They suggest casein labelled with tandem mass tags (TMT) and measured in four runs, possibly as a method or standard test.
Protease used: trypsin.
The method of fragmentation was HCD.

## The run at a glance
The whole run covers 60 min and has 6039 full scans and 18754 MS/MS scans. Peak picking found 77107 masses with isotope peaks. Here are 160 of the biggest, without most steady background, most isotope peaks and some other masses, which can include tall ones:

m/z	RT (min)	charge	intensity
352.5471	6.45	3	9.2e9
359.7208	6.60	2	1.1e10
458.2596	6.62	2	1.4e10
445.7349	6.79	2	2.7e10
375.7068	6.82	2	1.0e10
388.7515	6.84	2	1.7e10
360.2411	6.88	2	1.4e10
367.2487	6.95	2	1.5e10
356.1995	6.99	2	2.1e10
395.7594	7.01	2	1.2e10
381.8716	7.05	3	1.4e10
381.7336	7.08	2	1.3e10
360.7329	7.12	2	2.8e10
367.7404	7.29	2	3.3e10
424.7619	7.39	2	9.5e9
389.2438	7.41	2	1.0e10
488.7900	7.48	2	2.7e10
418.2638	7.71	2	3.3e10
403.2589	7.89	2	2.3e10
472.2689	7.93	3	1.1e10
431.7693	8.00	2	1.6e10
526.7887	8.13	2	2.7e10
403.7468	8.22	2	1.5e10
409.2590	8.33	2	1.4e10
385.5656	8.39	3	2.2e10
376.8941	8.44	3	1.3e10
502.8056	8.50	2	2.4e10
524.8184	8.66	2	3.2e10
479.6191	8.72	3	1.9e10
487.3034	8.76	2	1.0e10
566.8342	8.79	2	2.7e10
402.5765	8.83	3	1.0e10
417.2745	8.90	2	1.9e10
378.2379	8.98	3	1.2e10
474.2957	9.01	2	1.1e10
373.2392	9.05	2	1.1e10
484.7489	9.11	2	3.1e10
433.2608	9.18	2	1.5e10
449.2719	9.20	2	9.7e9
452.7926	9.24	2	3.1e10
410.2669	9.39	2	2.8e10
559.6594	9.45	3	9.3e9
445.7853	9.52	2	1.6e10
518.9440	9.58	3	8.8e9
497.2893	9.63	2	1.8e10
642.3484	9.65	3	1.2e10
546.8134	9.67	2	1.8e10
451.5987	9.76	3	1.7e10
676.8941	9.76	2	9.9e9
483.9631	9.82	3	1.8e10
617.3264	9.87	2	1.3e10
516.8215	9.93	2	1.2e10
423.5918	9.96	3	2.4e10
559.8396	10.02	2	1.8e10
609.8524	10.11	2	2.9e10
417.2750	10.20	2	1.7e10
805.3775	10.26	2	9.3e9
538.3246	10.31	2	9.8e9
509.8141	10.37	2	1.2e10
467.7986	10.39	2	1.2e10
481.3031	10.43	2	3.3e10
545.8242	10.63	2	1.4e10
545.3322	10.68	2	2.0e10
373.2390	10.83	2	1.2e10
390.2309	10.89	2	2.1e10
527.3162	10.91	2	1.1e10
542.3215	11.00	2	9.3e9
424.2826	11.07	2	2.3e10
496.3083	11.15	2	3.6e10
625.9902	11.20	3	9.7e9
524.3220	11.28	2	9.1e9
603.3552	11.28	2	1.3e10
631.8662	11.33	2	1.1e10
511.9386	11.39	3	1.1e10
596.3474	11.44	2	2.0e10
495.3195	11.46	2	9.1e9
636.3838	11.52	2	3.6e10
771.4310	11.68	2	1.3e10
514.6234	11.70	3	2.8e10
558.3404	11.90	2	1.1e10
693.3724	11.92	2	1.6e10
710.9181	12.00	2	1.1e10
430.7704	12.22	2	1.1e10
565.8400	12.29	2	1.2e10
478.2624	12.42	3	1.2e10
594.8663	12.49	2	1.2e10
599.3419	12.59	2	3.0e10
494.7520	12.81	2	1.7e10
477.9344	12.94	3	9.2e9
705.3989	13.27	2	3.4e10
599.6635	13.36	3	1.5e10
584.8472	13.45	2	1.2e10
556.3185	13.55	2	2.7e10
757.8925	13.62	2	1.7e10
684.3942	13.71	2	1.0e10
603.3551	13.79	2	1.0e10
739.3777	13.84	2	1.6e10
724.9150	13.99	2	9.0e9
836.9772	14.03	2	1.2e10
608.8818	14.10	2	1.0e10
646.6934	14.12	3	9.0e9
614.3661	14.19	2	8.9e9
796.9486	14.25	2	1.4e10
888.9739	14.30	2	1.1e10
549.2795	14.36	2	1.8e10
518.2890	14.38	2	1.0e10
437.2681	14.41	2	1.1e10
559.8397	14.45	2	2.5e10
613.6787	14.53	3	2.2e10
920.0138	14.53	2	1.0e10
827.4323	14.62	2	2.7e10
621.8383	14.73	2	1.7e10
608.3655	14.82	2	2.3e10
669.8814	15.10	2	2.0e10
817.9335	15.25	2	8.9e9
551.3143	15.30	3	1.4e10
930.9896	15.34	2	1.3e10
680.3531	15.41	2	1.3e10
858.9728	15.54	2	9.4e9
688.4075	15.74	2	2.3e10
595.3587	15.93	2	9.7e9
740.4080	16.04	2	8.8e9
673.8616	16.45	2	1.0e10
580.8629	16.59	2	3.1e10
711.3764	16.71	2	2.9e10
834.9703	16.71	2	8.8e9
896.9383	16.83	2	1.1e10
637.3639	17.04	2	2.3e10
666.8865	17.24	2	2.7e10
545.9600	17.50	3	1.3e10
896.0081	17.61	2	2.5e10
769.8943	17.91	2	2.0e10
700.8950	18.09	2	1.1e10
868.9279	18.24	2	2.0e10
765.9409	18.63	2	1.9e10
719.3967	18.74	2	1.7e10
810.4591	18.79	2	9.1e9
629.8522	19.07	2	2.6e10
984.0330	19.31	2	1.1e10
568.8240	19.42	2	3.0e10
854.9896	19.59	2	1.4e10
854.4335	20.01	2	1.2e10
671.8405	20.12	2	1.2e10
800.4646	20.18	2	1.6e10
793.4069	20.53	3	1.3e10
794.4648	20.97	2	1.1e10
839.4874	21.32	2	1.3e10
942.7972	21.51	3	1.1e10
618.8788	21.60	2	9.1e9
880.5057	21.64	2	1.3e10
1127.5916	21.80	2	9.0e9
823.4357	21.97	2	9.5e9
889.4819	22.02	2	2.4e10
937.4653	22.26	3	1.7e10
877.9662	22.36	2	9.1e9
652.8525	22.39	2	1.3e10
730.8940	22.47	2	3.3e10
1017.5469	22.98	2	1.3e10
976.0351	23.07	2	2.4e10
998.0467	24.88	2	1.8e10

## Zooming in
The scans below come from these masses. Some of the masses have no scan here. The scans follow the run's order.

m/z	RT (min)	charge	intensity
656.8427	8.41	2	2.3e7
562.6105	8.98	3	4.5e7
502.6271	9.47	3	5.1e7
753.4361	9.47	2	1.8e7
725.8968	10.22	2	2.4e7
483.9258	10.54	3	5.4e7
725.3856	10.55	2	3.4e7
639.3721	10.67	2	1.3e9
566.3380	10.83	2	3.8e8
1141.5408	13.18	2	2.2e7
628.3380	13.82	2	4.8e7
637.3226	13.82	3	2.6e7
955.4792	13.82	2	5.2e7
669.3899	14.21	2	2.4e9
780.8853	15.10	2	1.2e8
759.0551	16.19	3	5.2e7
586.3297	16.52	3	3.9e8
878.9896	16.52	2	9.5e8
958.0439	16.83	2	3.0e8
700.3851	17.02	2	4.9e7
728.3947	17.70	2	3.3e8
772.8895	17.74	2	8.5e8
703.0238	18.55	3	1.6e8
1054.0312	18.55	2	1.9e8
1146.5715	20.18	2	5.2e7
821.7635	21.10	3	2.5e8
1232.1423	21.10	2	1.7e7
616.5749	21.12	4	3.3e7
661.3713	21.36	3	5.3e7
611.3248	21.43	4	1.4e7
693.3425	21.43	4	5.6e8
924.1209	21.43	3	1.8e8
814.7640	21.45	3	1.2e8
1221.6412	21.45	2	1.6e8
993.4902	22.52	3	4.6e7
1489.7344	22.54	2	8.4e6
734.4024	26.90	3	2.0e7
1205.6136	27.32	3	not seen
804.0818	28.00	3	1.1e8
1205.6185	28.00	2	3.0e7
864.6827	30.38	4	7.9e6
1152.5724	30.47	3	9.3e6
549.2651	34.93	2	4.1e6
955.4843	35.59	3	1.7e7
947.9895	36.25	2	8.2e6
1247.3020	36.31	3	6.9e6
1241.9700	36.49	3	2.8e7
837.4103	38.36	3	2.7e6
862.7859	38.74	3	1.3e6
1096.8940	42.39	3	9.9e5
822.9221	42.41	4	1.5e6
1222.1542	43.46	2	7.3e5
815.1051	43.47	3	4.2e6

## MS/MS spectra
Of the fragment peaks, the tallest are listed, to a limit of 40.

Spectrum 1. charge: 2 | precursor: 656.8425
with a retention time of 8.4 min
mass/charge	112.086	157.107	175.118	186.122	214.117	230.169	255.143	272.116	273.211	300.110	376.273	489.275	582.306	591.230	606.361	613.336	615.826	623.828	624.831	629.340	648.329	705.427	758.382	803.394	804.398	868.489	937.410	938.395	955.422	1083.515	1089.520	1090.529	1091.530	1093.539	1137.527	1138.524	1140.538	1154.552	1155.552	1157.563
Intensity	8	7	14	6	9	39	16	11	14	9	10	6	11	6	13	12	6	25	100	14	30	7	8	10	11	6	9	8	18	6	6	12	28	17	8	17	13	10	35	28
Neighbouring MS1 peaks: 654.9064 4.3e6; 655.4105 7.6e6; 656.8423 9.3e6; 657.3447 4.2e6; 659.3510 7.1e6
Annotation:
376.273	y1 +K(tmt)
606.361	y3 +TE
705.427	y4 +V
868.489	y5 +Y
937.410	b7
300.110	b2-NH3
591.230	b4-NH3
648.329	precursor-NH3²⁺
112.086	imm. R-NH3
230.169	tag ion
Best hit: RC(cam)QYVTEK(tmt)
Probability correct: 85%
Close rivals: none

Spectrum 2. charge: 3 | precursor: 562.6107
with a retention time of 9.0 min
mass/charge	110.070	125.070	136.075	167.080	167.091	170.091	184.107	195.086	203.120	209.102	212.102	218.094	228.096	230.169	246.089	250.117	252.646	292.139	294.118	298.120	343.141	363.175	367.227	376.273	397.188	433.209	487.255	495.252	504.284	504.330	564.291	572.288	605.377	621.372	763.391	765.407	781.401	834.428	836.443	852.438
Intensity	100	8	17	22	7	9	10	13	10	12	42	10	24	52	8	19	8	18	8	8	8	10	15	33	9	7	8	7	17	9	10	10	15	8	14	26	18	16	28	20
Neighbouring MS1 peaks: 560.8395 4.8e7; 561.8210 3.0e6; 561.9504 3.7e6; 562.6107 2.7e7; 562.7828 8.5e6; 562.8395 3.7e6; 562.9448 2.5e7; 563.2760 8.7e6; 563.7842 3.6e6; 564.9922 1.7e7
Annotation: nothing assigned
Best hit: no confident match

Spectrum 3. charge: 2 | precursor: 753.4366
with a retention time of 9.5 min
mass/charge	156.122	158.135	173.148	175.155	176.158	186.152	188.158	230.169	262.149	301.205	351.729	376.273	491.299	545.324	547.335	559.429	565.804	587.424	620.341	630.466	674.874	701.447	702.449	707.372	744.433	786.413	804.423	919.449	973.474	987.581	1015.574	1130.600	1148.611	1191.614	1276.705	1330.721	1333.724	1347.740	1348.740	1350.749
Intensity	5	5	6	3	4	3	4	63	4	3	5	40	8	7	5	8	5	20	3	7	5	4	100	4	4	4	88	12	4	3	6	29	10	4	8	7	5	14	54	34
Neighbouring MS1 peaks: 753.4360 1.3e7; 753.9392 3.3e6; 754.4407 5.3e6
Annotation:
376.273	y1 +K(tmt)
491.299	y2 +D
620.341	y3 +E
707.372	y4 +S
804.423	y5 +P
919.449	y6 +D
587.424	b1 +(tmt)-K(tmt)
702.449	b2 +D
1015.574	b5 +PSE
1130.600	b6 +D
565.804	b6²⁺
786.413	y5-H2O
559.429	a1
987.581	a5
744.433	precursor-H2O²⁺
230.169	tag ion
Best hit: (tmt)-K(tmt)DPSEDK(tmt)
Probability correct: 95%
Close rivals: none

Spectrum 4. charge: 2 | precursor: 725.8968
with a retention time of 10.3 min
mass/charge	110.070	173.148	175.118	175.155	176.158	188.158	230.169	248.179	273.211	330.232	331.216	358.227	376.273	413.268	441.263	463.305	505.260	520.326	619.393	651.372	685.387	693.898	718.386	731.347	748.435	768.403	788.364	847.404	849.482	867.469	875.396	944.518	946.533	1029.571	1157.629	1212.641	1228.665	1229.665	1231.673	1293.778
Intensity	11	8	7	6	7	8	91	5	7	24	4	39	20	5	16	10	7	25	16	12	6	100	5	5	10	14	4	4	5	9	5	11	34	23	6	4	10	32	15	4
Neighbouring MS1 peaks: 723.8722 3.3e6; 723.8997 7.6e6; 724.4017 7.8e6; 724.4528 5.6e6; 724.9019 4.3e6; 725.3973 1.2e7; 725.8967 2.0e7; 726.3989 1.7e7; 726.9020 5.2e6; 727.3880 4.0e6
Annotation:
376.273	y1 +K(tmt)
463.305	y2 +S
520.326	y3 +G
619.393	y4 +V
748.435	y5 +E
849.482	y6 +T
946.533	y7 +P
358.227	b1 +(tmt)-Q
505.260	b2 +M(ox)
1029.571	y8-CH4SO
441.263	b2-CH4SO
768.403	b5-CH4SO
867.469	b6-CH4SO
330.232	a1
693.898	precursor-CH4SO²⁺
230.169	tag ion
Best hit: (tmt)-QM(ox)PTEVGSK(tmt)
Probability correct: 99%
Close rivals: none

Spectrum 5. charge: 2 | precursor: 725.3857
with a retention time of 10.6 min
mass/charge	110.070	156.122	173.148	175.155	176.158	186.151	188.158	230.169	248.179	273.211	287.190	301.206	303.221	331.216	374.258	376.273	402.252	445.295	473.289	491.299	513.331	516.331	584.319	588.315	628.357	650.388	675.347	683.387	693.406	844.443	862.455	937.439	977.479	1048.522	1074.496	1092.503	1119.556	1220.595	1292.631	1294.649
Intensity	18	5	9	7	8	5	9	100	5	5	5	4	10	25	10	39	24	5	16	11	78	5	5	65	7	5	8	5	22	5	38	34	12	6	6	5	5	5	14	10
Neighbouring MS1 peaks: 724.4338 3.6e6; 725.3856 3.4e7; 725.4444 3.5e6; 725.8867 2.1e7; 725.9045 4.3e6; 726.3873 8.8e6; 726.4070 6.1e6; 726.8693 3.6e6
Annotation:
376.273	y1 +K(tmt)
513.331	y2 +H
628.357	y3 +D
862.455	y5 +SF
977.479	y6 +D
1048.522	y7 +A
1119.556	y8 +A
331.216	b1 +(tmt)-T
402.252	b2 +A
473.289	b3 +A
588.315	b4 +D
675.347	b5 +S
937.439	b7 +FD
1074.496	b8 +H
844.443	y5-H2O
303.221	a1
374.258	a2
445.295	a3
110.070	imm. H
230.169	tag ion
Best hit: (tmt)-TAADSFDHK(tmt)
Probability correct: 99%
Close rivals: none

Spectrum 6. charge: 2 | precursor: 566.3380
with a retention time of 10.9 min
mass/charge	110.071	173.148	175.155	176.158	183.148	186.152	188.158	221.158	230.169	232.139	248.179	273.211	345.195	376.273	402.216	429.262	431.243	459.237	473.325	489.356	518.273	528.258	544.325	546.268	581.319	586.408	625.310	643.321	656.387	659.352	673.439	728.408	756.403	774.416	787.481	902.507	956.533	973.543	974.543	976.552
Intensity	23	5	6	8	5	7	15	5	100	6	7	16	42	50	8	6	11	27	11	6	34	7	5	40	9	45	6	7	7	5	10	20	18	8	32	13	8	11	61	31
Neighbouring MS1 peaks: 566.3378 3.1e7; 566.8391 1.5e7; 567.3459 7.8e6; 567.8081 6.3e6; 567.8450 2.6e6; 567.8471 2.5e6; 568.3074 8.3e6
Annotation:
376.273	y1 +K(tmt)
489.356	y2 +I
586.408	y3 +P
673.439	y4 +S
787.481	y6 +GG
345.195	b1 +(tmt)-D
402.216	b2 +G
459.237	b3 +G
546.268	b4 +S
643.321	b5 +P
756.403	b6 +I
528.258	b4-H2O
625.310	b5-H2O
431.243	a3
518.273	a4
728.408	a6
230.169	tag ion
Best hit: (tmt)-DGGSPIK(tmt)
Probability correct: 99%
Close rivals: none

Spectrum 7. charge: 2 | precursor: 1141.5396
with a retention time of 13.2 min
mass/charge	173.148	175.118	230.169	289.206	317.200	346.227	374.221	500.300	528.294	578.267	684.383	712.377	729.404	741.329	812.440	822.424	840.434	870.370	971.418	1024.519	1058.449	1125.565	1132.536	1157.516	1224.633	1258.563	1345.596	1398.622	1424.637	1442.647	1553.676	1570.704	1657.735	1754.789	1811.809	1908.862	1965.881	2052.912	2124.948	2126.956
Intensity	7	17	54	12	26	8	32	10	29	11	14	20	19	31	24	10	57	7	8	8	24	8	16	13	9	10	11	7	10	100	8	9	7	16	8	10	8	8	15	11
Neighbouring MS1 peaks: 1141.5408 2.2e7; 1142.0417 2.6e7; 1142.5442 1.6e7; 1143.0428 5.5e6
Annotation:
175.118	y1 +R
578.267	y5
741.329	y6 +Y
870.370	y7 +E
971.418	y8 +T
1058.449	y9 +S
1157.516	y10 +V
1258.563	y11 +T
1345.596	y12 +S
1442.647	y13 +P
1570.704	y14 +Q
1657.735	y15 +S
1754.789	y16 +P
1811.809	y17 +G
1908.862	y18 +P
1965.881	y19 +G
317.200	b1 +(tmt)-S
374.221	b2 +G
528.294	b4 +PG
712.377	b6 +PS
840.434	b7 +Q
1024.519	b9 +PS
1125.565	b10 +T
1224.633	b11 +V
1424.637	y13-H2O
1553.676	y14-NH3
822.424	b7-H2O
289.206	a1
346.227	a2
500.300	a4
684.383	a6
812.440	a7
1132.536	precursor-H2O²⁺
230.169	tag ion
Best hit: (tmt)-SGPGPSQPSTVSTEYGC(cam)VSR
Probability correct: 99%
Close rivals: none

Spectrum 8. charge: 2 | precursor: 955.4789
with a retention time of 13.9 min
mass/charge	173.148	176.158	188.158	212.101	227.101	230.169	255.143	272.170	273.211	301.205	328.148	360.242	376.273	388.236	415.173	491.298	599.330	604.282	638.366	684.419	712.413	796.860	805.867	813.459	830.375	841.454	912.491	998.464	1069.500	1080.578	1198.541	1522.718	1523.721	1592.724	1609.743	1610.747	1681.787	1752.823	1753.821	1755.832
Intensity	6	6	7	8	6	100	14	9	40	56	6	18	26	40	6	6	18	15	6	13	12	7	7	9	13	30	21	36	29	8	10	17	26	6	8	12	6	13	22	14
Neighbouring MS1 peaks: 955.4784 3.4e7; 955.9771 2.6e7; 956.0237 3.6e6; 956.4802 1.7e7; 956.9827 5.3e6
Annotation:
272.170	y2 +PR
604.282	y5 +TAC(cam)
830.375	y7 +PE
998.464	y9 +PA
1069.500	y10 +A
1198.541	y11 +E
1522.718	y14 +PNL
1609.743	y15 +S
301.205	b1 +(tmt)-A
388.236	b2 +S
599.330	b4 +PN
712.413	b5 +L
841.454	b6 +E
912.491	b7 +A
1080.578	b9 +PA
255.143	y2-NH3
415.173	y3-NH3
1592.724	y15-NH3
796.860	y15-NH3²⁺
273.211	a1
360.242	a2
684.419	a5
813.459	a6
212.101	internal PN
227.101	internal PE
328.148	internal PET
230.169	tag ion
1523.721	y14 M+1
1610.747	y15 M+1
Best hit: (tmt)-ASPNLEAPAPETAC(cam)PR
Probability correct: 99%
Close rivals: none

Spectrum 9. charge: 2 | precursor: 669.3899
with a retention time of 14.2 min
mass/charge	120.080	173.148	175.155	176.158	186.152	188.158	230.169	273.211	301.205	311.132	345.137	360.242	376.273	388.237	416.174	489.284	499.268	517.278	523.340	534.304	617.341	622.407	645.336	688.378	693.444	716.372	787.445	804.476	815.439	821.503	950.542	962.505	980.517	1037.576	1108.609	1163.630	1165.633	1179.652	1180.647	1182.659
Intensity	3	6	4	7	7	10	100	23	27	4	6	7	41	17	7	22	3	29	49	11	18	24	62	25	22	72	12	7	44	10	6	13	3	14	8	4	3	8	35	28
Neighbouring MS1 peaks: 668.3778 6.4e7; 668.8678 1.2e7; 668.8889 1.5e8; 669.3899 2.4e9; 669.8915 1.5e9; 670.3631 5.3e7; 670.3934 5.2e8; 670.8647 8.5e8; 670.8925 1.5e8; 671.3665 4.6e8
Annotation:
376.273	y1 +K(tmt)
523.340	y2 +F
622.407	y3 +V
693.444	y4 +A
821.503	y5 +Q
950.542	y6 +E
1037.576	y7 +S
301.205	b1 +(tmt)-A
388.237	b2 +S
517.278	b3 +E
645.336	b4 +Q
716.372	b5 +A
815.439	b6 +V
962.505	b7 +F
804.476	y5-NH3
499.268	b3-H2O
273.211	a1
360.242	a2
489.284	a3
617.341	a4
688.378	a5
787.445	a6
345.137	internal SEQ
416.174	internal SEQA
120.080	imm. F
230.169	tag ion
Best hit: (tmt)-ASEQAVFK(tmt)
Probability correct: 99%
Close rivals: none

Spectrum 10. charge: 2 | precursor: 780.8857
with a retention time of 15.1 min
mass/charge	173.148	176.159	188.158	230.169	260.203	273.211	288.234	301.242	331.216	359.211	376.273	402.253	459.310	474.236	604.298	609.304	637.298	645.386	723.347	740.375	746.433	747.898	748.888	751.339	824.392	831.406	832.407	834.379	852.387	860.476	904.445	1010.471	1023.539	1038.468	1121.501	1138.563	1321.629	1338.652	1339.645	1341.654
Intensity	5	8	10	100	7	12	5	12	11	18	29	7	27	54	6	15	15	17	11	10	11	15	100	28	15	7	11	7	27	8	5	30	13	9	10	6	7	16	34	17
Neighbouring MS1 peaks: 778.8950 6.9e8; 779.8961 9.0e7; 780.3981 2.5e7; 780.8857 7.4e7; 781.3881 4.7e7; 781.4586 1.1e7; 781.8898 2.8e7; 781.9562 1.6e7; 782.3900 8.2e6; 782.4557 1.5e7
Annotation:
376.273	y1 +K(tmt)
359.211	b1 +(tmt)-E
474.236	b2 +D
637.298	b3 +Y
751.339	b4 +N
852.387	b5 +T
1038.468	b6 +W
459.310	y2-CH4SO
645.386	y3-CH4SO
746.433	y4-CH4SO
860.476	y5-CH4SO
1023.539	y6-CH4SO
1138.563	y7-CH4SO
834.379	b5-H2O
1121.501	b7-CH4SO
331.216	a1
609.304	a3
723.347	a4
824.392	a5
1010.471	a6
748.888	precursor-CH4SO²⁺
230.169	tag ion
Best hit: (tmt)-EDYNTWM(ox)K(tmt)
Probability correct: 99%
Close rivals: none

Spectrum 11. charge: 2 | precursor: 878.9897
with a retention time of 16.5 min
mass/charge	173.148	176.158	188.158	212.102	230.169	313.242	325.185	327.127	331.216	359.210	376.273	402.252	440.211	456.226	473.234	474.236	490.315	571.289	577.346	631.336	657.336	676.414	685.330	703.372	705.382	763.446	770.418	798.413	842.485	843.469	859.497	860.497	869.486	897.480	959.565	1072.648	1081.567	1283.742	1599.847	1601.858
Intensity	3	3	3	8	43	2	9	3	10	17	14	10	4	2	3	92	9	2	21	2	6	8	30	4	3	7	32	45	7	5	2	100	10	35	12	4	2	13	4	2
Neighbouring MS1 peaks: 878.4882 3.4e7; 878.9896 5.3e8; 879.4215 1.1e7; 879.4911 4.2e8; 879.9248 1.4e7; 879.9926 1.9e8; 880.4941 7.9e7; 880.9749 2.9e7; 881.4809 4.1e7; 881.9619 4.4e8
Annotation:
376.273	y1 +K(tmt)
490.315	y2 +N
577.346	y3 +S
676.414	y4 +V
763.446	y5 +S
860.497	y6 +P
959.565	y7 +V
1072.648	y8 +L
1283.742	y10 +PN
359.210	b1 +(tmt)-E
474.236	b2 +D
571.289	b3 +P
685.330	b4 +N
798.413	b5 +L
897.480	b6 +V
1081.567	b8 +PS
842.485	y6-H2O
843.469	y6-NH3
456.226	b2-H2O
331.216	a1
657.336	a4
770.418	a5
869.486	a6
212.102	internal PN
325.185	internal PNL
327.127	internal DPN
440.211	internal DPNL
230.169	tag ion
Best hit: (tmt)-EDPNLVPSVSNK(tmt)
Probability correct: 99%
Close rivals: none

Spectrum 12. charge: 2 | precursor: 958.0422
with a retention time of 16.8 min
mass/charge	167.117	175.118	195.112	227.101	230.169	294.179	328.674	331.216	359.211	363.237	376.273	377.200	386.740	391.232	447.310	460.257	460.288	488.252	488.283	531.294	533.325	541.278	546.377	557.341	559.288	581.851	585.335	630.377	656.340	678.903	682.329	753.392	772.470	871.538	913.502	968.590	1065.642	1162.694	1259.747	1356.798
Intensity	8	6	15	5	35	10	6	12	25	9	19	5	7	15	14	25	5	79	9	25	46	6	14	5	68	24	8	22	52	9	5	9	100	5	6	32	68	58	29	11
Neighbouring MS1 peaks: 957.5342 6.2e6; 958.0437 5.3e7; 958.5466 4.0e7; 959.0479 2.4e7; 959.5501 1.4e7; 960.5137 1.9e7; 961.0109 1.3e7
Annotation:
376.273	y1 +K(tmt)
447.310	y2 +A
546.377	y3 +V
772.470	y5 +PE
871.538	y6 +V
968.590	y7 +P
1065.642	y8 +P
533.325	y8²⁺
1162.694	y9 +P
581.851	y9²⁺
1259.747	y10 +P
630.377	y10²⁺
1356.798	y11 +P
678.903	y11²⁺
359.211	b1 +(tmt)-E
488.252	b2 +E
559.288	b3 +A
656.340	b4 +P
753.392	b5 +P
541.278	b3-H2O
331.216	a1
460.257	a2
531.294	a3
167.117	internal PP-CO
195.112	internal PP
227.101	internal PE
294.179	internal PPV
391.232	internal PPPV
488.283	internal PPPPV
585.335	internal PPPPPV
230.169	tag ion
Best hit: (tmt)-EEAPPPPPVPEVAK(tmt)
Probability correct: 99%
Close rivals: none

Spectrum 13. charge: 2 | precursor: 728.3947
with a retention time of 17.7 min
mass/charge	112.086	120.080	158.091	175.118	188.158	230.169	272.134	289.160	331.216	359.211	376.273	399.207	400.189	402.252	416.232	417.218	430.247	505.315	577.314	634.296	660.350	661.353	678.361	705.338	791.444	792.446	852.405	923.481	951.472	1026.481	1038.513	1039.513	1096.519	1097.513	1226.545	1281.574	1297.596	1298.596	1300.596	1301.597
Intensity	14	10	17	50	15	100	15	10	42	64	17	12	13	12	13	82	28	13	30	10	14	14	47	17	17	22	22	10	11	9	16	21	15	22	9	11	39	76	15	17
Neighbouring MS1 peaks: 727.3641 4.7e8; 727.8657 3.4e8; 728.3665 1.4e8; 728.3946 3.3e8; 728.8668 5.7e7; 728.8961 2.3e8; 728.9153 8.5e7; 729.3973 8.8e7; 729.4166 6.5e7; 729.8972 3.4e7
Annotation:
376.273	y1 +K(tmt)
505.315	y2 +E
359.211	b1 +(tmt)-E
416.232	b2 +G
634.296	b4 +MS
705.338	b5 +A
852.405	b6 +F
951.472	b7 +V
331.216	a1
923.481	a7
120.080	imm. F
230.169	tag ion
Best hit: (tmt)-EGMSAFVEK(tmt)
Probability correct: 99%
Close rivals: none

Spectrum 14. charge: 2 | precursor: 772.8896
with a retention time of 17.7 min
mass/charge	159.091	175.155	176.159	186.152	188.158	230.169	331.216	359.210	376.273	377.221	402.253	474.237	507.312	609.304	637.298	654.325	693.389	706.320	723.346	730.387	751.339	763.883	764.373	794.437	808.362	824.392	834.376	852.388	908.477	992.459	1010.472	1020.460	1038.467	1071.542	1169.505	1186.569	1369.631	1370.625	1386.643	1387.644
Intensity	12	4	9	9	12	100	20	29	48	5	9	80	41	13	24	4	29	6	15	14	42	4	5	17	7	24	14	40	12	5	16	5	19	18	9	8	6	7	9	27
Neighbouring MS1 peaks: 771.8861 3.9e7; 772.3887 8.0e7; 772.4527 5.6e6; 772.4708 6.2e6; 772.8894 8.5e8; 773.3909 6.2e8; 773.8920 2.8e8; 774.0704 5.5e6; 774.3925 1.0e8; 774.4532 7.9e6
Relative to scan 10, this peptide measures about 15.99 Da lighter. Shared peaks include that scan's b1, b2, b3, b4, b5, b6 and y1.
Annotation:
376.273	y1 +K(tmt)
507.312	y2 +M
693.389	y3 +W
794.437	y4 +T
908.477	y5 +N
1071.542	y6 +Y
1186.569	y7 +D
359.210	b1 +(tmt)-E
474.237	b2 +D
637.298	b3 +Y
751.339	b4 +N
852.388	b5 +T
1038.467	b6 +W
1169.505	b7 +M
834.376	b5-H2O
1020.460	b6-H2O
331.216	a1
609.304	a3
723.346	a4
824.392	a5
1010.472	a6
763.883	precursor-H2O²⁺
764.373	precursor-NH3²⁺
159.091	imm. W
230.169	tag ion
Best hit: (tmt)-EDYNTWMK(tmt)
Probability correct: 99%
Close rivals: none

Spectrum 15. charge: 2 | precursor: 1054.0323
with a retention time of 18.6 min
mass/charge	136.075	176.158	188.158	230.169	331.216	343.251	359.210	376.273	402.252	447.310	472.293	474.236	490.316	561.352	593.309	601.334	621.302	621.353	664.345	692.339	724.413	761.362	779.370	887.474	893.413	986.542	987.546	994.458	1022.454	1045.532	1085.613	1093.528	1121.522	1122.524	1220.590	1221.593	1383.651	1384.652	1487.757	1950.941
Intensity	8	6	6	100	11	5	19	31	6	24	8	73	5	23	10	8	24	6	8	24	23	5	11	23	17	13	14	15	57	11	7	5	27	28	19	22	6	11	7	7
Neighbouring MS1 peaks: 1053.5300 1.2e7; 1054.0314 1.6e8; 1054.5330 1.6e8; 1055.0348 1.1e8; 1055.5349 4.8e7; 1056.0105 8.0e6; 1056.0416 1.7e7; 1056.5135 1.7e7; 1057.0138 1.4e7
Annotation:
376.273	y1 +K(tmt)
447.310	y2 +A
561.352	y3 +N
724.413	y4 +Y
887.474	y5 +Y
986.542	y6 +V
1085.613	y7 +V
359.210	b1 +(tmt)-E
474.236	b2 +D
621.302	b3 +F
692.339	b4 +A
779.370	b5 +S
893.413	b6 +N
1022.454	b7 +E
1121.522	b8 +V
1220.590	b9 +V
1383.651	b10 +Y
761.362	b5-H2O
331.216	a1
593.309	a3
664.345	a4
994.458	a7
1093.528	a8
136.075	imm. Y
230.169	tag ion
987.546	y6 M+1
1122.524	b8 M+1
1221.593	b9 M+1
Best hit: (tmt)-EDFASNEVVYYNAK(tmt)
Probability correct: 99%
Close rivals: none

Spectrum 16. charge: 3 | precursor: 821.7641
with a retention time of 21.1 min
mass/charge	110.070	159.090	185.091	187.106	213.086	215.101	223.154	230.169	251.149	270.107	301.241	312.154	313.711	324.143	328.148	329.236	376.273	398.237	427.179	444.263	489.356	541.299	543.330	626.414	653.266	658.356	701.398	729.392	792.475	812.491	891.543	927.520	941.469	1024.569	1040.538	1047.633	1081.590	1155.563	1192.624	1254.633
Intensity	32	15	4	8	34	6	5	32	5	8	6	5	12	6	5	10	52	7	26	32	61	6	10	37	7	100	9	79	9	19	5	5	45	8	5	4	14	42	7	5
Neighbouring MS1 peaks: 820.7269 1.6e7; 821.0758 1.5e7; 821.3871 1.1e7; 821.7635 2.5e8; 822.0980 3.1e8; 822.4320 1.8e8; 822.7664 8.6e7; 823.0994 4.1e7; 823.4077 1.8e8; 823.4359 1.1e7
Annotation:
376.273	y1 +K(tmt)
489.356	y2 +L
626.414	y3 +H
313.711	y3²⁺
812.491	y4 +W
927.520	y5 +D
1024.569	y6 +P
1081.590	y7 +G
541.299	y7²⁺
329.236	b1 +(tmt)-V
444.263	b2 +D
543.330	b3 +V
658.356	b4 +D
729.392	b5 +A
941.469	b7 +PD
1040.538	b8 +V
1155.563	b9 +D
1254.633	b10 +V
398.237	y4-NH3²⁺
1192.624	y8-NH3
301.241	a1
701.398	a5
185.091	internal PD-CO
187.106	internal DV-CO
213.086	internal PD
215.101	internal DV
223.154	internal HL-CO
251.149	internal HL
270.107	internal GPD
312.154	internal PDV
324.143	internal WH
427.179	internal PDVD
110.070	imm. H
159.090	imm. W
230.169	tag ion
Best hit: (tmt)-VDVDAPDVDVQGPDWHLK(tmt)
Probability correct: 99%
Close rivals: none

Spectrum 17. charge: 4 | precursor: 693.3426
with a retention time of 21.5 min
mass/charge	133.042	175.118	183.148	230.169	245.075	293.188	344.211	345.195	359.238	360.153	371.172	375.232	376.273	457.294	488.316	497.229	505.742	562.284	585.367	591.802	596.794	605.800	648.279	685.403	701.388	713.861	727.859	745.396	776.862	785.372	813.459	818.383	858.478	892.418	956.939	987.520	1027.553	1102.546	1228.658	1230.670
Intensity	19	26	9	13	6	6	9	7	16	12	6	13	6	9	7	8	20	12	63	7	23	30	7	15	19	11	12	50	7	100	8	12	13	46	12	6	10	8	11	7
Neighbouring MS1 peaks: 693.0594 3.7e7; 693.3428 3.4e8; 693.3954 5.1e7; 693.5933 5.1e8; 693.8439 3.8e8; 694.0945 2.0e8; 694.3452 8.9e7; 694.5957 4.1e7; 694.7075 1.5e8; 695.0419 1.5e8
Annotation:
175.118	y1 +R
375.232	y3 +SL
488.316	y4 +I
585.367	y5 +P
293.188	y5²⁺
745.396	y6 +C(cam)
858.478	y7 +I
987.520	y8 +E
1102.546	y9 +D
345.195	b1 +(tmt)-D
505.742	b7²⁺
562.284	b8²⁺ +I
605.800	b9²⁺ +S
727.859	b11²⁺ +PF
785.372	b12²⁺ +D
892.418	b14²⁺ +VD
956.939	b15²⁺ +E
497.229	b7-NH3²⁺
596.794	b9-H2O²⁺
776.862	b12-NH3²⁺
245.075	internal DE
360.153	internal PFD
371.172	internal IC(cam)P
133.042	imm. C(cam)
230.169	tag ion
Best hit: (tmt)-DEGGRHEISPFDVDEIC(cam)PISLR
Probability correct: 99%
Close rivals: none

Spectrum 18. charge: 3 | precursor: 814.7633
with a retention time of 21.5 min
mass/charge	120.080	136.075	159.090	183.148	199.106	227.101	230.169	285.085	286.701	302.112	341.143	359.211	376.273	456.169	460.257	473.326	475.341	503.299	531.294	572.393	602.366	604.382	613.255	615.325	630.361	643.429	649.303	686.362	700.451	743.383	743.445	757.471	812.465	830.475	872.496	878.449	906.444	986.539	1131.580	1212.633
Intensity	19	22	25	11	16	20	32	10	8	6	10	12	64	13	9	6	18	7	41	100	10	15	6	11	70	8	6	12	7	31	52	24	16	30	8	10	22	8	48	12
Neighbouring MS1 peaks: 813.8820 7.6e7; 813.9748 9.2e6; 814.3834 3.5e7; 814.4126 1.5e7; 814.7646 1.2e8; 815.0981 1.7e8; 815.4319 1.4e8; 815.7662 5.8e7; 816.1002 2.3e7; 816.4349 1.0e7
Annotation:
376.273	y1 +K(tmt)
475.341	y2 +V
572.393	y3 +P
286.701	y3²⁺
643.429	y4 +A
700.451	y5 +G
757.471	y6 +G
872.496	y7 +D
986.539	y8 +N
1212.633	y10 +PE
359.211	b1 +(tmt)-E
460.257	b2 +T
531.294	b3 +A
630.361	b4 +V
743.445	b5 +L
830.475	b6 +S
1131.580	b8 +WD
812.465	b6-H2O
503.299	a3
602.366	a4
199.106	internal PE-CO
227.101	internal PE
302.112	internal WD
341.143	internal PEN
456.169	internal PEND
159.090	imm. W
230.169	tag ion
Best hit: (tmt)-ETAVLSWDVPENDGGAPVK(tmt)
Probability correct: 99%
Close rivals: none

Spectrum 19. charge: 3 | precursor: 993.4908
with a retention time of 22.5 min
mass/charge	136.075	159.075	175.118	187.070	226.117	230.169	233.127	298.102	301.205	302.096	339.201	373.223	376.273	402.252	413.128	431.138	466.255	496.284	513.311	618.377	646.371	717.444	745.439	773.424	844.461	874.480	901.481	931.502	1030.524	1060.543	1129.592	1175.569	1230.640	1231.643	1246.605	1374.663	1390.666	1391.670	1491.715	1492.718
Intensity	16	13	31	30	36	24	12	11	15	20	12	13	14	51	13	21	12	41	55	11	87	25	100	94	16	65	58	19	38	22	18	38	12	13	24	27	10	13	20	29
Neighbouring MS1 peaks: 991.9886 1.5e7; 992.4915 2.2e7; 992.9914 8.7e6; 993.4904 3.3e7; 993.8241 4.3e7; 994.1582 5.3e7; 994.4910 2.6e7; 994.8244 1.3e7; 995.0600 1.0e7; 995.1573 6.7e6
Annotation:
175.118	y1 +R
513.311	y4 +PQI
773.424	y6 +PY
844.461	y7 +A
901.481	y8 +G
1030.524	y9 +E
1129.592	y10 +V
1230.640	y11 +T
1390.666	y12 +C(cam)
1491.715	y13 +T
301.205	b1 +(tmt)-A
402.252	b2 +T
646.371	b4 +PF
745.439	b5 +V
874.480	b6 +E
931.502	b7 +G
1060.543	b8 +E
1175.569	b9 +D
1246.605	b10 +A
1374.663	b11 +Q
496.284	y4-NH3
618.377	a4
717.444	a5
159.075	internal EG-CO
187.070	internal EG
226.117	internal PQ
302.096	internal GED
339.201	internal PQI
431.138	internal EGED
136.075	imm. Y
230.169	tag ion
1231.643	y11 M+1
1391.670	y12 M+1
1492.718	y13 M+1
Best hit: (tmt)-ATPFVEGEDAQITC(cam)TVEGAPYPQIR
Probability correct: 99%
Close rivals: none

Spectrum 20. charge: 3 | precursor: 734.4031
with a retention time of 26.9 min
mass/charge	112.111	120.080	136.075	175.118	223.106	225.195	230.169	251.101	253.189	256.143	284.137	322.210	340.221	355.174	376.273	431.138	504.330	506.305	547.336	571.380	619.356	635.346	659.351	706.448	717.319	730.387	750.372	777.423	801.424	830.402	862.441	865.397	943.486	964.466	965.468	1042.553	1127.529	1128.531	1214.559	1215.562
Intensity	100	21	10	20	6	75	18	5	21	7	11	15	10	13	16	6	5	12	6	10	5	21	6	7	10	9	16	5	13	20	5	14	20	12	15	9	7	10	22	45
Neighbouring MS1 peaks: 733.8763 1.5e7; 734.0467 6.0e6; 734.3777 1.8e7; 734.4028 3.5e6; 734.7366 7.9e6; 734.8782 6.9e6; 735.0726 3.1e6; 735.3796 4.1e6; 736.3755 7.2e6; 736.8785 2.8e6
Annotation:
376.273	y1 +K(tmt)
504.330	y2 +Q
619.356	y3 +D
862.441	y5 +DQ
717.319	b4
830.402	b5 +L
943.486	b6 +L
1042.553	b7 +V
730.387	y4-NH3
230.169	tag ion
Best hit: (tmt)-EQDDLLVLLADQDQK(tmt)
Probability correct: 90%
Close rivals: none

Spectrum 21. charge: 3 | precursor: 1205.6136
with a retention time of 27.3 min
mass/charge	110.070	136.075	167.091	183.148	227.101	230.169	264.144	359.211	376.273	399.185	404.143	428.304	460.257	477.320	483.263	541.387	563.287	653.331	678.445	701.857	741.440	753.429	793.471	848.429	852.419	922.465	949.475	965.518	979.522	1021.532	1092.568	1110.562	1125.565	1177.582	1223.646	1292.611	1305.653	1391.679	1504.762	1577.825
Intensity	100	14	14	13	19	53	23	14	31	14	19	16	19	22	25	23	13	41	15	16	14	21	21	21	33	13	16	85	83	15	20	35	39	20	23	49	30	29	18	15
Annotation:
376.273	y1 +K(tmt)
477.320	y2 +T
753.429	y4 +FE
979.522	y6 +PE
1110.562	y7 +M
1223.646	y8 +I
428.304	b2 +(tmt)-VV
541.387	b3 +L
678.445	b4 +H
793.471	b5 +D
965.518	b7 +GD
483.263	b7²⁺
1305.653	b10 +PNE
653.331	b10²⁺
701.857	b11²⁺ +P
852.419	b14²⁺ +VSD
227.101	internal EP
399.185	internal PVSD
110.070	imm. H
136.075	imm. Y
230.169	tag ion
Best hit: (tmt)-VVLHDGDPNEPVSDYINANIIMPEFETK(tmt)
Probability correct: 99%
Close rivals: none

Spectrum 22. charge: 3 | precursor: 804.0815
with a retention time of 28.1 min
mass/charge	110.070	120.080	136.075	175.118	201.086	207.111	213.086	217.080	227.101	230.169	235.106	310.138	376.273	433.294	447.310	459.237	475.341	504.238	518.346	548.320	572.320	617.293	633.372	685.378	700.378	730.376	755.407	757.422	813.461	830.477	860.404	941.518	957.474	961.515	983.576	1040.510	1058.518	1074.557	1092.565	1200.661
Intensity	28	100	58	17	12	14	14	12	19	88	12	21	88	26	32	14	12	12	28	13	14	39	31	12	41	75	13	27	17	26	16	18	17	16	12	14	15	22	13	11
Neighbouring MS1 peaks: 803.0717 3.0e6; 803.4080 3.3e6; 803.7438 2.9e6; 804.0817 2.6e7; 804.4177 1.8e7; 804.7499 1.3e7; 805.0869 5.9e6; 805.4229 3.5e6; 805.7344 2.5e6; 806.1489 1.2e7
Annotation:
376.273	y1 +K(tmt)
447.310	y2 +A
518.346	y3 +A
633.372	y4 +D
617.293	b3 +(tmt)-EEE
730.376	b4 +I
120.080	imm. F
230.169	tag ion
Best hit: (tmt)-EEEIPETISFEMLDAAK(tmt)
Probability correct: 90%
Close rivals: none

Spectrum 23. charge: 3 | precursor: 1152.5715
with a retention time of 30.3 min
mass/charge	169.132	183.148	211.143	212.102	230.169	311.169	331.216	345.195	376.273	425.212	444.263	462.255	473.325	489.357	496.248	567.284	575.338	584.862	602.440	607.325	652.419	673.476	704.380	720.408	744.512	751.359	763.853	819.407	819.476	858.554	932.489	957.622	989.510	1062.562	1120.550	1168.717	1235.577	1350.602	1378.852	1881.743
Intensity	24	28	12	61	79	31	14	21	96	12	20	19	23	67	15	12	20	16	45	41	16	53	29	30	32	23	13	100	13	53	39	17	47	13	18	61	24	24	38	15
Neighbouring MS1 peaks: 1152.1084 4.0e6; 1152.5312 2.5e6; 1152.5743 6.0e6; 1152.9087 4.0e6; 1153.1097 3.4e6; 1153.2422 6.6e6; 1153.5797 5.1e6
Annotation:
376.273	y1 +K(tmt)
489.357	y2 +L
602.440	y3 +I
673.476	y4 +A
744.512	y5 +A
858.554	y6 +N
957.622	y7 +V
1168.717	y9 +PN
584.862	y9²⁺
1378.852	y11 +PL
331.216	b1 +(tmt)-T
462.255	b2 +M
575.338	b3 +L
704.380	b4 +E
819.407	b5 +D
932.489	b6 +L
989.510	b7 +G
1120.550	b8 +M
1235.577	b9 +D
1350.602	b10 +D
1881.743	b15
183.148	internal PL-CO
211.143	internal PL
212.102	internal PN
311.169	internal PNV
425.212	internal PNVN
496.248	internal PNVNA
567.284	internal PNVNAA
230.169	tag ion
Best hit: (tmt)-TMLEDLGMDDEGDDDPVPLPNVNAAILK(tmt)
Probability correct: 99%
Close rivals: none

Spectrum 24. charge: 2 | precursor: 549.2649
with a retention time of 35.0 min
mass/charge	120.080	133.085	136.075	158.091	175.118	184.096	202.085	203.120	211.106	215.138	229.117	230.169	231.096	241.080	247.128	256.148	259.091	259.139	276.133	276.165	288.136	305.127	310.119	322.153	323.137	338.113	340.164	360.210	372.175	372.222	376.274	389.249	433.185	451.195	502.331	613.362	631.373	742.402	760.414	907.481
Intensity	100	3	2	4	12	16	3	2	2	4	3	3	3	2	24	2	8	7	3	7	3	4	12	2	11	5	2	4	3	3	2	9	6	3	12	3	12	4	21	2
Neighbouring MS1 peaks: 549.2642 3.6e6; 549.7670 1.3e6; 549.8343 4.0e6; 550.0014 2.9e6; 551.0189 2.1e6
Annotation: nothing assigned
Best hit: unidentified

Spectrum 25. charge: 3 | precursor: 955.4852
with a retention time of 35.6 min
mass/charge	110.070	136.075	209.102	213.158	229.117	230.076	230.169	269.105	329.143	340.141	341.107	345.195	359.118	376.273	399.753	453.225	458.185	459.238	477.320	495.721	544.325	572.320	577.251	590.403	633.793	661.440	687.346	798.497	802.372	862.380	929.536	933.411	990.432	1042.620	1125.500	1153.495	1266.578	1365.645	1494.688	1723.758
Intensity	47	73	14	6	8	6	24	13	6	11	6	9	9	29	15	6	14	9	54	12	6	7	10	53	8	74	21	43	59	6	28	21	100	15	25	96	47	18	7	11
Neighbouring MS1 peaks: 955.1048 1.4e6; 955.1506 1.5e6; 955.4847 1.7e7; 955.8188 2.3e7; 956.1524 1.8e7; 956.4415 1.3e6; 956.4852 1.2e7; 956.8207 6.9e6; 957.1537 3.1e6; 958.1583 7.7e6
Annotation:
376.273	y1 +K(tmt)
477.320	y2 +T
590.403	y3 +I
661.440	y4 +A
798.497	y5 +H
399.753	y5²⁺
929.536	y6 +M
1042.620	y7 +I
345.195	b1 +(tmt)-D
459.238	b2 +N
572.320	b3 +L
687.346	b4 +D
802.372	b5 +D
933.411	b6 +M
990.432	b7 +G
1153.495	b8 +Y
1266.578	b9 +I
1365.645	b10 +V
1494.688	b11 +E
1723.758	b13 +ND
544.325	a3
1125.500	a8
209.102	internal HA
213.158	internal IV
229.117	internal LD
230.076	internal ND
269.105	internal MH
329.143	internal NDV
340.141	internal MHA
341.107	internal END-H2O
359.118	internal END
453.225	internal IMHA
458.185	internal NLDD
110.070	imm. H
136.075	imm. Y
230.169	tag ion
Best hit: (tmt)-DNLDDMGYIVENDVIMHAITK(tmt)
Probability correct: 50%
Close rivals: (tmt)-DNLDDMGYIVENDVIMHALTK(tmt) (prob. 50%)

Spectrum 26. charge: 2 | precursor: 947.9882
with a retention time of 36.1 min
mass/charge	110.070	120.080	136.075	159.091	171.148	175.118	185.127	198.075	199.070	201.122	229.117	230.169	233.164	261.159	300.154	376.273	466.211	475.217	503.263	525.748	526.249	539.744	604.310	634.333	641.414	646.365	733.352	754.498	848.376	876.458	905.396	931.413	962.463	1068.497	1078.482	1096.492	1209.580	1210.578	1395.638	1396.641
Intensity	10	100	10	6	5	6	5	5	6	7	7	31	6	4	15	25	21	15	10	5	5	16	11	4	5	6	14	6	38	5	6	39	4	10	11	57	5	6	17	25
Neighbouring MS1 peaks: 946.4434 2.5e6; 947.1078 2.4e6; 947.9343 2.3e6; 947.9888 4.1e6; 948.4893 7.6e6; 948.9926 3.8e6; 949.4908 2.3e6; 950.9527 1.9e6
Annotation:
503.263	b3 +(tmt)-SGE
604.310	b4 +T
733.352	b5 +E
848.376	b6 +D
1096.492	b8 +TF
1209.580	b9 +I
1395.638	b11 +AD
931.413	b7-H2O
1078.482	b8-H2O
1068.497	a8
185.127	internal IA
201.122	internal DL-CO
229.117	internal DL
233.164	internal FI-CO
261.159	internal FI
300.154	internal IAD
120.080	imm. F
230.169	tag ion
1210.578	b9 M+1
1396.641	b11 M+1
Best hit: (tmt)-SGETEDTFIADLVVGL
Probability correct: 90%
Close rivals: none

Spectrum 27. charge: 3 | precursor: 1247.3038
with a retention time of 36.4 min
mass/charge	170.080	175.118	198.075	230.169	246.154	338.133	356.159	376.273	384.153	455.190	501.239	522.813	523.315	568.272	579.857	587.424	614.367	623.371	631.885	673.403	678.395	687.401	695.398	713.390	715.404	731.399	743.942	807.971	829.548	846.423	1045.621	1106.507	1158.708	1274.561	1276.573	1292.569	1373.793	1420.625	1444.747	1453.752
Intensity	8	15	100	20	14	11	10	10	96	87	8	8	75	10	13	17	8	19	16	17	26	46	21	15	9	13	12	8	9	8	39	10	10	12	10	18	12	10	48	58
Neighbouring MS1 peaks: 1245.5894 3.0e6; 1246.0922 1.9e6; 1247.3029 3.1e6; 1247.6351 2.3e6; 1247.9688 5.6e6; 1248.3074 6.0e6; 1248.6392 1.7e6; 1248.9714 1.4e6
Annotation:
376.273	y1 +K(tmt)
587.424	b1 +(tmt)-K(tmt)
829.548	b3 +LE
1045.621	b5 +TD
523.315	b5²⁺
1158.708	b6 +I
579.857	b6²⁺
623.371	b7²⁺ +S
1373.793	b8 +Q
687.401	b8²⁺
614.367	b7-H2O²⁺
678.395	b8-H2O²⁺
230.169	tag ion
Best hit: (tmt)-K(tmt)LETDISQMQGEM(ox)EDILQEARNAEEK(tmt) selected as M+1
Probability correct: 65%
Close rivals: (tmt)-K(tmt)LETDISQM(ox)QGEMEDILQEARNAEEK(tmt) selected as M+1 (prob. 25%)

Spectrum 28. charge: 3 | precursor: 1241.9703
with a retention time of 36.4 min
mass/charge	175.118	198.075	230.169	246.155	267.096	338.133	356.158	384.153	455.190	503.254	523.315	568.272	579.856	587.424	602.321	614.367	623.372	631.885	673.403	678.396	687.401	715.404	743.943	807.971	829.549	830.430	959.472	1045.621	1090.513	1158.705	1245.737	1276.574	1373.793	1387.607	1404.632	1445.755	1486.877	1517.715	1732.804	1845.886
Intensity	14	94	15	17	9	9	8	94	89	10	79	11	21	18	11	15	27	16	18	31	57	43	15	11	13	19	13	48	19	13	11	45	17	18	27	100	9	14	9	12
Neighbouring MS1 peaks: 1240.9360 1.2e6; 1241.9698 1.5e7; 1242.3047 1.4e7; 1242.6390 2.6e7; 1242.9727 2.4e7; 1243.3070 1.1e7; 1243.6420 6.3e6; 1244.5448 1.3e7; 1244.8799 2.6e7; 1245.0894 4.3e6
Annotation:
587.424	b1 +(tmt)-K(tmt)
829.549	b3 +LE
1045.621	b5 +TD
523.315	b5²⁺
1158.705	b6 +I
579.856	b6²⁺
1245.737	b7 +S
623.372	b7²⁺
1373.793	b8 +Q
687.401	b8²⁺
614.367	b7-H2O²⁺
678.396	b8-H2O²⁺
230.169	tag ion
Best hit: (tmt)-K(tmt)LETDISQMQGEMEDILQEARNAEEK(tmt) selected as M+1
Probability correct: 60%
Close rivals: none

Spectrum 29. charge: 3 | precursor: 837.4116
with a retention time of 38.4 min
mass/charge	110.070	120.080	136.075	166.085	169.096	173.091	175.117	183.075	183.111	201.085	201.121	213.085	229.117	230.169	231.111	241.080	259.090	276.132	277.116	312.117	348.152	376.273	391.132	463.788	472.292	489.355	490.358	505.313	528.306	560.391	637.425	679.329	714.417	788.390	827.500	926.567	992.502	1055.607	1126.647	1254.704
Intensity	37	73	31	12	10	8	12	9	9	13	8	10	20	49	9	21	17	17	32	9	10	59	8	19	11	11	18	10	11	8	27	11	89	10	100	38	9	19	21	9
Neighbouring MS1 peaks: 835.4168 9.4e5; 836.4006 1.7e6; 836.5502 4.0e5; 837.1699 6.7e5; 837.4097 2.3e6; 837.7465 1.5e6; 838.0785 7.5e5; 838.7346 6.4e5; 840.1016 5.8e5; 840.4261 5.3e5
Annotation:
166.085	y1 +F
472.292	b2 +(tmt)-IE
714.417	b4 +LE
827.500	b5 +L
926.567	b6 +V
1055.607	b7 +E
1126.647	b8 +A
1254.704	b9 +Q
276.132	y2-H2O
277.116	y2-NH3
173.091	internal EA-CO
183.075	internal EA-H2O
201.085	internal EA
201.121	internal VE-CO
229.117	internal VE
241.080	internal EE-H2O
259.090	internal EE
348.152	internal EAF
120.080	imm. F
230.169	tag ion
Best hit: (tmt)-IELELVEAQVEEAFEEEQF
Probability correct: 90%
Close rivals: none

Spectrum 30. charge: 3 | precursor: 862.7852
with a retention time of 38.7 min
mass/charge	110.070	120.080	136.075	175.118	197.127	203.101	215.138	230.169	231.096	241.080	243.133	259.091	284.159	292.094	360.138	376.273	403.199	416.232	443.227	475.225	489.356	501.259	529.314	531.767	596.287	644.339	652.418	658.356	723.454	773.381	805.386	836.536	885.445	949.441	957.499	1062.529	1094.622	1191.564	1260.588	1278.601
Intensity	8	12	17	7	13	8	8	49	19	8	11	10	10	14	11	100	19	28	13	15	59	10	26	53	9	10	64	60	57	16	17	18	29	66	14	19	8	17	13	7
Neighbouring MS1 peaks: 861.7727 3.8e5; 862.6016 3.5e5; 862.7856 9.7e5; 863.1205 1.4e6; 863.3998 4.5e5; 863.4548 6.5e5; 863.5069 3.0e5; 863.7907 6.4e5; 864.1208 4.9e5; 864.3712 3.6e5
Annotation:
376.273	y1 +K(tmt)
489.356	y2 +L
652.418	y3 +Y
723.454	y4 +A
836.536	y5 +L
1094.622	y7 +EE
416.232	b2 +(tmt)-AD
529.314	b3 +L
658.356	b4 +E
949.441	b6 +M(diox)Q
1062.529	b7 +I
1191.564	b8 +E
1278.601	b9 +S
1260.588	b9-H2O
197.127	internal LT-H2O
203.101	internal TE-CO
215.138	internal LT
231.096	internal TE
241.080	internal EE-H2O
243.133	internal LE
259.091	internal EE
292.094	internal M(diox)Q
360.138	internal TEE
136.075	imm. Y
230.169	tag ion
Best hit: (tmt)-ADLEM(diox)QIESLTEELAYLK(tmt)
Probability correct: 90%
Close rivals: none

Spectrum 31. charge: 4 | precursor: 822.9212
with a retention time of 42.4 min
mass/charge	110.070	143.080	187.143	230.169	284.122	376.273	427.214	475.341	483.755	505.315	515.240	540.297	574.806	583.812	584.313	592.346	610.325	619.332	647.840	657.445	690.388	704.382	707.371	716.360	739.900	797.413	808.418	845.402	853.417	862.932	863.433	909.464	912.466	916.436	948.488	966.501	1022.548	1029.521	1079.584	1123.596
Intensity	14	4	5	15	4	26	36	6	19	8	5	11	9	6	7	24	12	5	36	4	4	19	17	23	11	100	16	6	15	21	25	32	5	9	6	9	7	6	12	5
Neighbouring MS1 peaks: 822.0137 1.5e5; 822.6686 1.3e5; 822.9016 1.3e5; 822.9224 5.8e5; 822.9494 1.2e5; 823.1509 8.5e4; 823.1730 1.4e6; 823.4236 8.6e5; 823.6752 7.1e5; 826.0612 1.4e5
Annotation:
376.273	y1 +K(tmt)
505.315	y2 +E
592.346	y3 +S
707.371	y4 +D
808.418	y5 +T
909.464	y6 +T
1022.548	y7 +I
1123.596	y8 +T
716.360	b4
853.417	b5 +H
427.214	b5²⁺
966.501	b6 +I
483.755	b6²⁺
1079.584	b7 +I
540.297	b7²⁺
583.812	b8²⁺ +S
619.332	b9²⁺ +A
647.840	b10²⁺ +G
704.382	b11²⁺ +L
739.900	b12²⁺ +A
797.413	b13²⁺ +D
862.932	b14²⁺ +M
912.466	b15²⁺ +V
948.488	b6-H2O
574.806	b8-H2O²⁺
610.325	b9-H2O²⁺
143.080	internal AA
110.070	imm. H
230.169	tag ion
584.313	b8²⁺ M+1
863.433	b14²⁺ M+1
Best hit: (tmt)-DLEEHIISAGLADMVAAAETITTDSEK(tmt)
Probability correct: 99%
Close rivals: none

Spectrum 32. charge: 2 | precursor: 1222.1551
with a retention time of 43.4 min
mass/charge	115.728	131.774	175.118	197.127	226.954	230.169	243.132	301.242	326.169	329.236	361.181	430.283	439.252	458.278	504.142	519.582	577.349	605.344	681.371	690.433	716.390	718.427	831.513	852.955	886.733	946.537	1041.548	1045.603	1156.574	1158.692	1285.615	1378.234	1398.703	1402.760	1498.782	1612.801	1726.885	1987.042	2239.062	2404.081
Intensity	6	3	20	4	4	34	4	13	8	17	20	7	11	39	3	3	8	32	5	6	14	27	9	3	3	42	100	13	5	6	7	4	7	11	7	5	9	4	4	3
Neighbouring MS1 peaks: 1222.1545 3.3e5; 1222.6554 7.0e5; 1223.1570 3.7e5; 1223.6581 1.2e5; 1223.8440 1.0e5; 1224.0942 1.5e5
Annotation:
175.118	y1 +R
361.181	y3 +GE
716.390	y6 +LIE
1041.548	y9 +PVE
1156.574	y10 +D
1285.615	y11 +E
1398.703	y12 +L
1612.801	y14 +DV
329.236	b1 +(tmt)-V
458.278	b2 +E
605.344	b3 +F
718.427	b4 +L
831.513	b5 +L
946.537	b6 +D
1045.603	b7 +V
1158.692	b8 +L
1402.760	b10 +ED
301.242	a1
430.283	a2
577.349	a3
690.433	a4
197.127	internal PV
243.132	internal LE
326.169	internal PVE
439.252	internal PVEL
230.169	tag ion
Best hit: (tmt)-VEFLLDVLEDPVELIEGER
Probability correct: 99%
Close rivals: none

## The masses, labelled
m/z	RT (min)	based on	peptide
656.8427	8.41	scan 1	RC(cam)QYVTEK(tmt)
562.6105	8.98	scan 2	not assigned
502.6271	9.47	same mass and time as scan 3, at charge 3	(tmt)-K(tmt)DPSEDK(tmt)
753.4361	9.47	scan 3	(tmt)-K(tmt)DPSEDK(tmt)
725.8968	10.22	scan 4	(tmt)-QM(ox)PTEVGSK(tmt)
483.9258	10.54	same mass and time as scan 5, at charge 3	(tmt)-TAADSFDHK(tmt)
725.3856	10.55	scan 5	(tmt)-TAADSFDHK(tmt)
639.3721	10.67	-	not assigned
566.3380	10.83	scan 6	(tmt)-DGGSPIK(tmt)
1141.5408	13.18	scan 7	(tmt)-SGPGPSQPSTVSTEYGC(cam)VSR
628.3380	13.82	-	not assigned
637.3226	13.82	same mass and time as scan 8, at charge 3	(tmt)-ASPNLEAPAPETAC(cam)PR
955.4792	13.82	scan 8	(tmt)-ASPNLEAPAPETAC(cam)PR
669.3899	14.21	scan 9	(tmt)-ASEQAVFK(tmt)
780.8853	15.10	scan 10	(tmt)-EDYNTWM(ox)K(tmt)
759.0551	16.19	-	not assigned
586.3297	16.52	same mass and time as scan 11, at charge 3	(tmt)-EDPNLVPSVSNK(tmt)
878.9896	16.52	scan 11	(tmt)-EDPNLVPSVSNK(tmt)
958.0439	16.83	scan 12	(tmt)-EEAPPPPPVPEVAK(tmt)
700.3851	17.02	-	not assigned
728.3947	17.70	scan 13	(tmt)-EGMSAFVEK(tmt)
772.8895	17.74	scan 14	(tmt)-EDYNTWMK(tmt)
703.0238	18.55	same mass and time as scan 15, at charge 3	(tmt)-EDFASNEVVYYNAK(tmt)
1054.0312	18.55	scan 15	(tmt)-EDFASNEVVYYNAK(tmt)
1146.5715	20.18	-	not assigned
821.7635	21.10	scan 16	(tmt)-VDVDAPDVDVQGPDWHLK(tmt)
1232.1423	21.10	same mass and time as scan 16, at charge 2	(tmt)-VDVDAPDVDVQGPDWHLK(tmt)
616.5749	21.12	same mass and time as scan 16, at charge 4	(tmt)-VDVDAPDVDVQGPDWHLK(tmt)
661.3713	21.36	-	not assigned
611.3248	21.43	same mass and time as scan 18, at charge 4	(tmt)-ETAVLSWDVPENDGGAPVK(tmt)
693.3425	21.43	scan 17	(tmt)-DEGGRHEISPFDVDEIC(cam)PISLR
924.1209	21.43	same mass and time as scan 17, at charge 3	(tmt)-DEGGRHEISPFDVDEIC(cam)PISLR
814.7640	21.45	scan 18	(tmt)-ETAVLSWDVPENDGGAPVK(tmt)
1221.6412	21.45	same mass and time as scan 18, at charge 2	(tmt)-ETAVLSWDVPENDGGAPVK(tmt)
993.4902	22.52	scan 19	(tmt)-ATPFVEGEDAQITC(cam)TVEGAPYPQIR
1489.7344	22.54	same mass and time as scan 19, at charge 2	(tmt)-ATPFVEGEDAQITC(cam)TVEGAPYPQIR
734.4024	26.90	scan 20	(tmt)-EQDDLLVLLADQDQK(tmt)
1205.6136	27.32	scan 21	(tmt)-VVLHDGDPNEPVSDYINANIIMPEFETK(tmt)
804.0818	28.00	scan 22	(tmt)-EEEIPETISFEMLDAAK(tmt)
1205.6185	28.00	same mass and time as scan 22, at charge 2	(tmt)-EEEIPETISFEMLDAAK(tmt)
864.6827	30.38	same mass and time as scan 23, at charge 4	(tmt)-TMLEDLGMDDEGDDDPVPLPNVNAAILK(tmt)
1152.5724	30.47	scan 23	(tmt)-TMLEDLGMDDEGDDDPVPLPNVNAAILK(tmt)
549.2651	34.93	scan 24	not assigned
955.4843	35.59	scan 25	(tmt)-DNLDDMGYIVENDVIMHAITK(tmt) (I or L uncertain)
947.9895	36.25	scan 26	(tmt)-SGETEDTFIADLVVGL
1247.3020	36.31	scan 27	(tmt)-K(tmt)LETDISQMQGEM(ox)EDILQEARNAEEK(tmt) selected as M+1 (site uncertain)
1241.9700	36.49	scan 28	(tmt)-K(tmt)LETDISQMQGEMEDILQEARNAEEK(tmt) selected as M+1 (uncertain)
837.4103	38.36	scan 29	(tmt)-IELELVEAQVEEAFEEEQF
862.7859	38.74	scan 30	(tmt)-ADLEM(diox)QIESLTEELAYLK(tmt)
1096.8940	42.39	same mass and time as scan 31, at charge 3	(tmt)-DLEEHIISAGLADMVAAAETITTDSEK(tmt)
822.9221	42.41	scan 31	(tmt)-DLEEHIISAGLADMVAAAETITTDSEK(tmt)
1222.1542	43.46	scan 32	(tmt)-VEFLLDVLEDPVELIEGER
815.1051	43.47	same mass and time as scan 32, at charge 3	(tmt)-VEFLLDVLEDPVELIEGER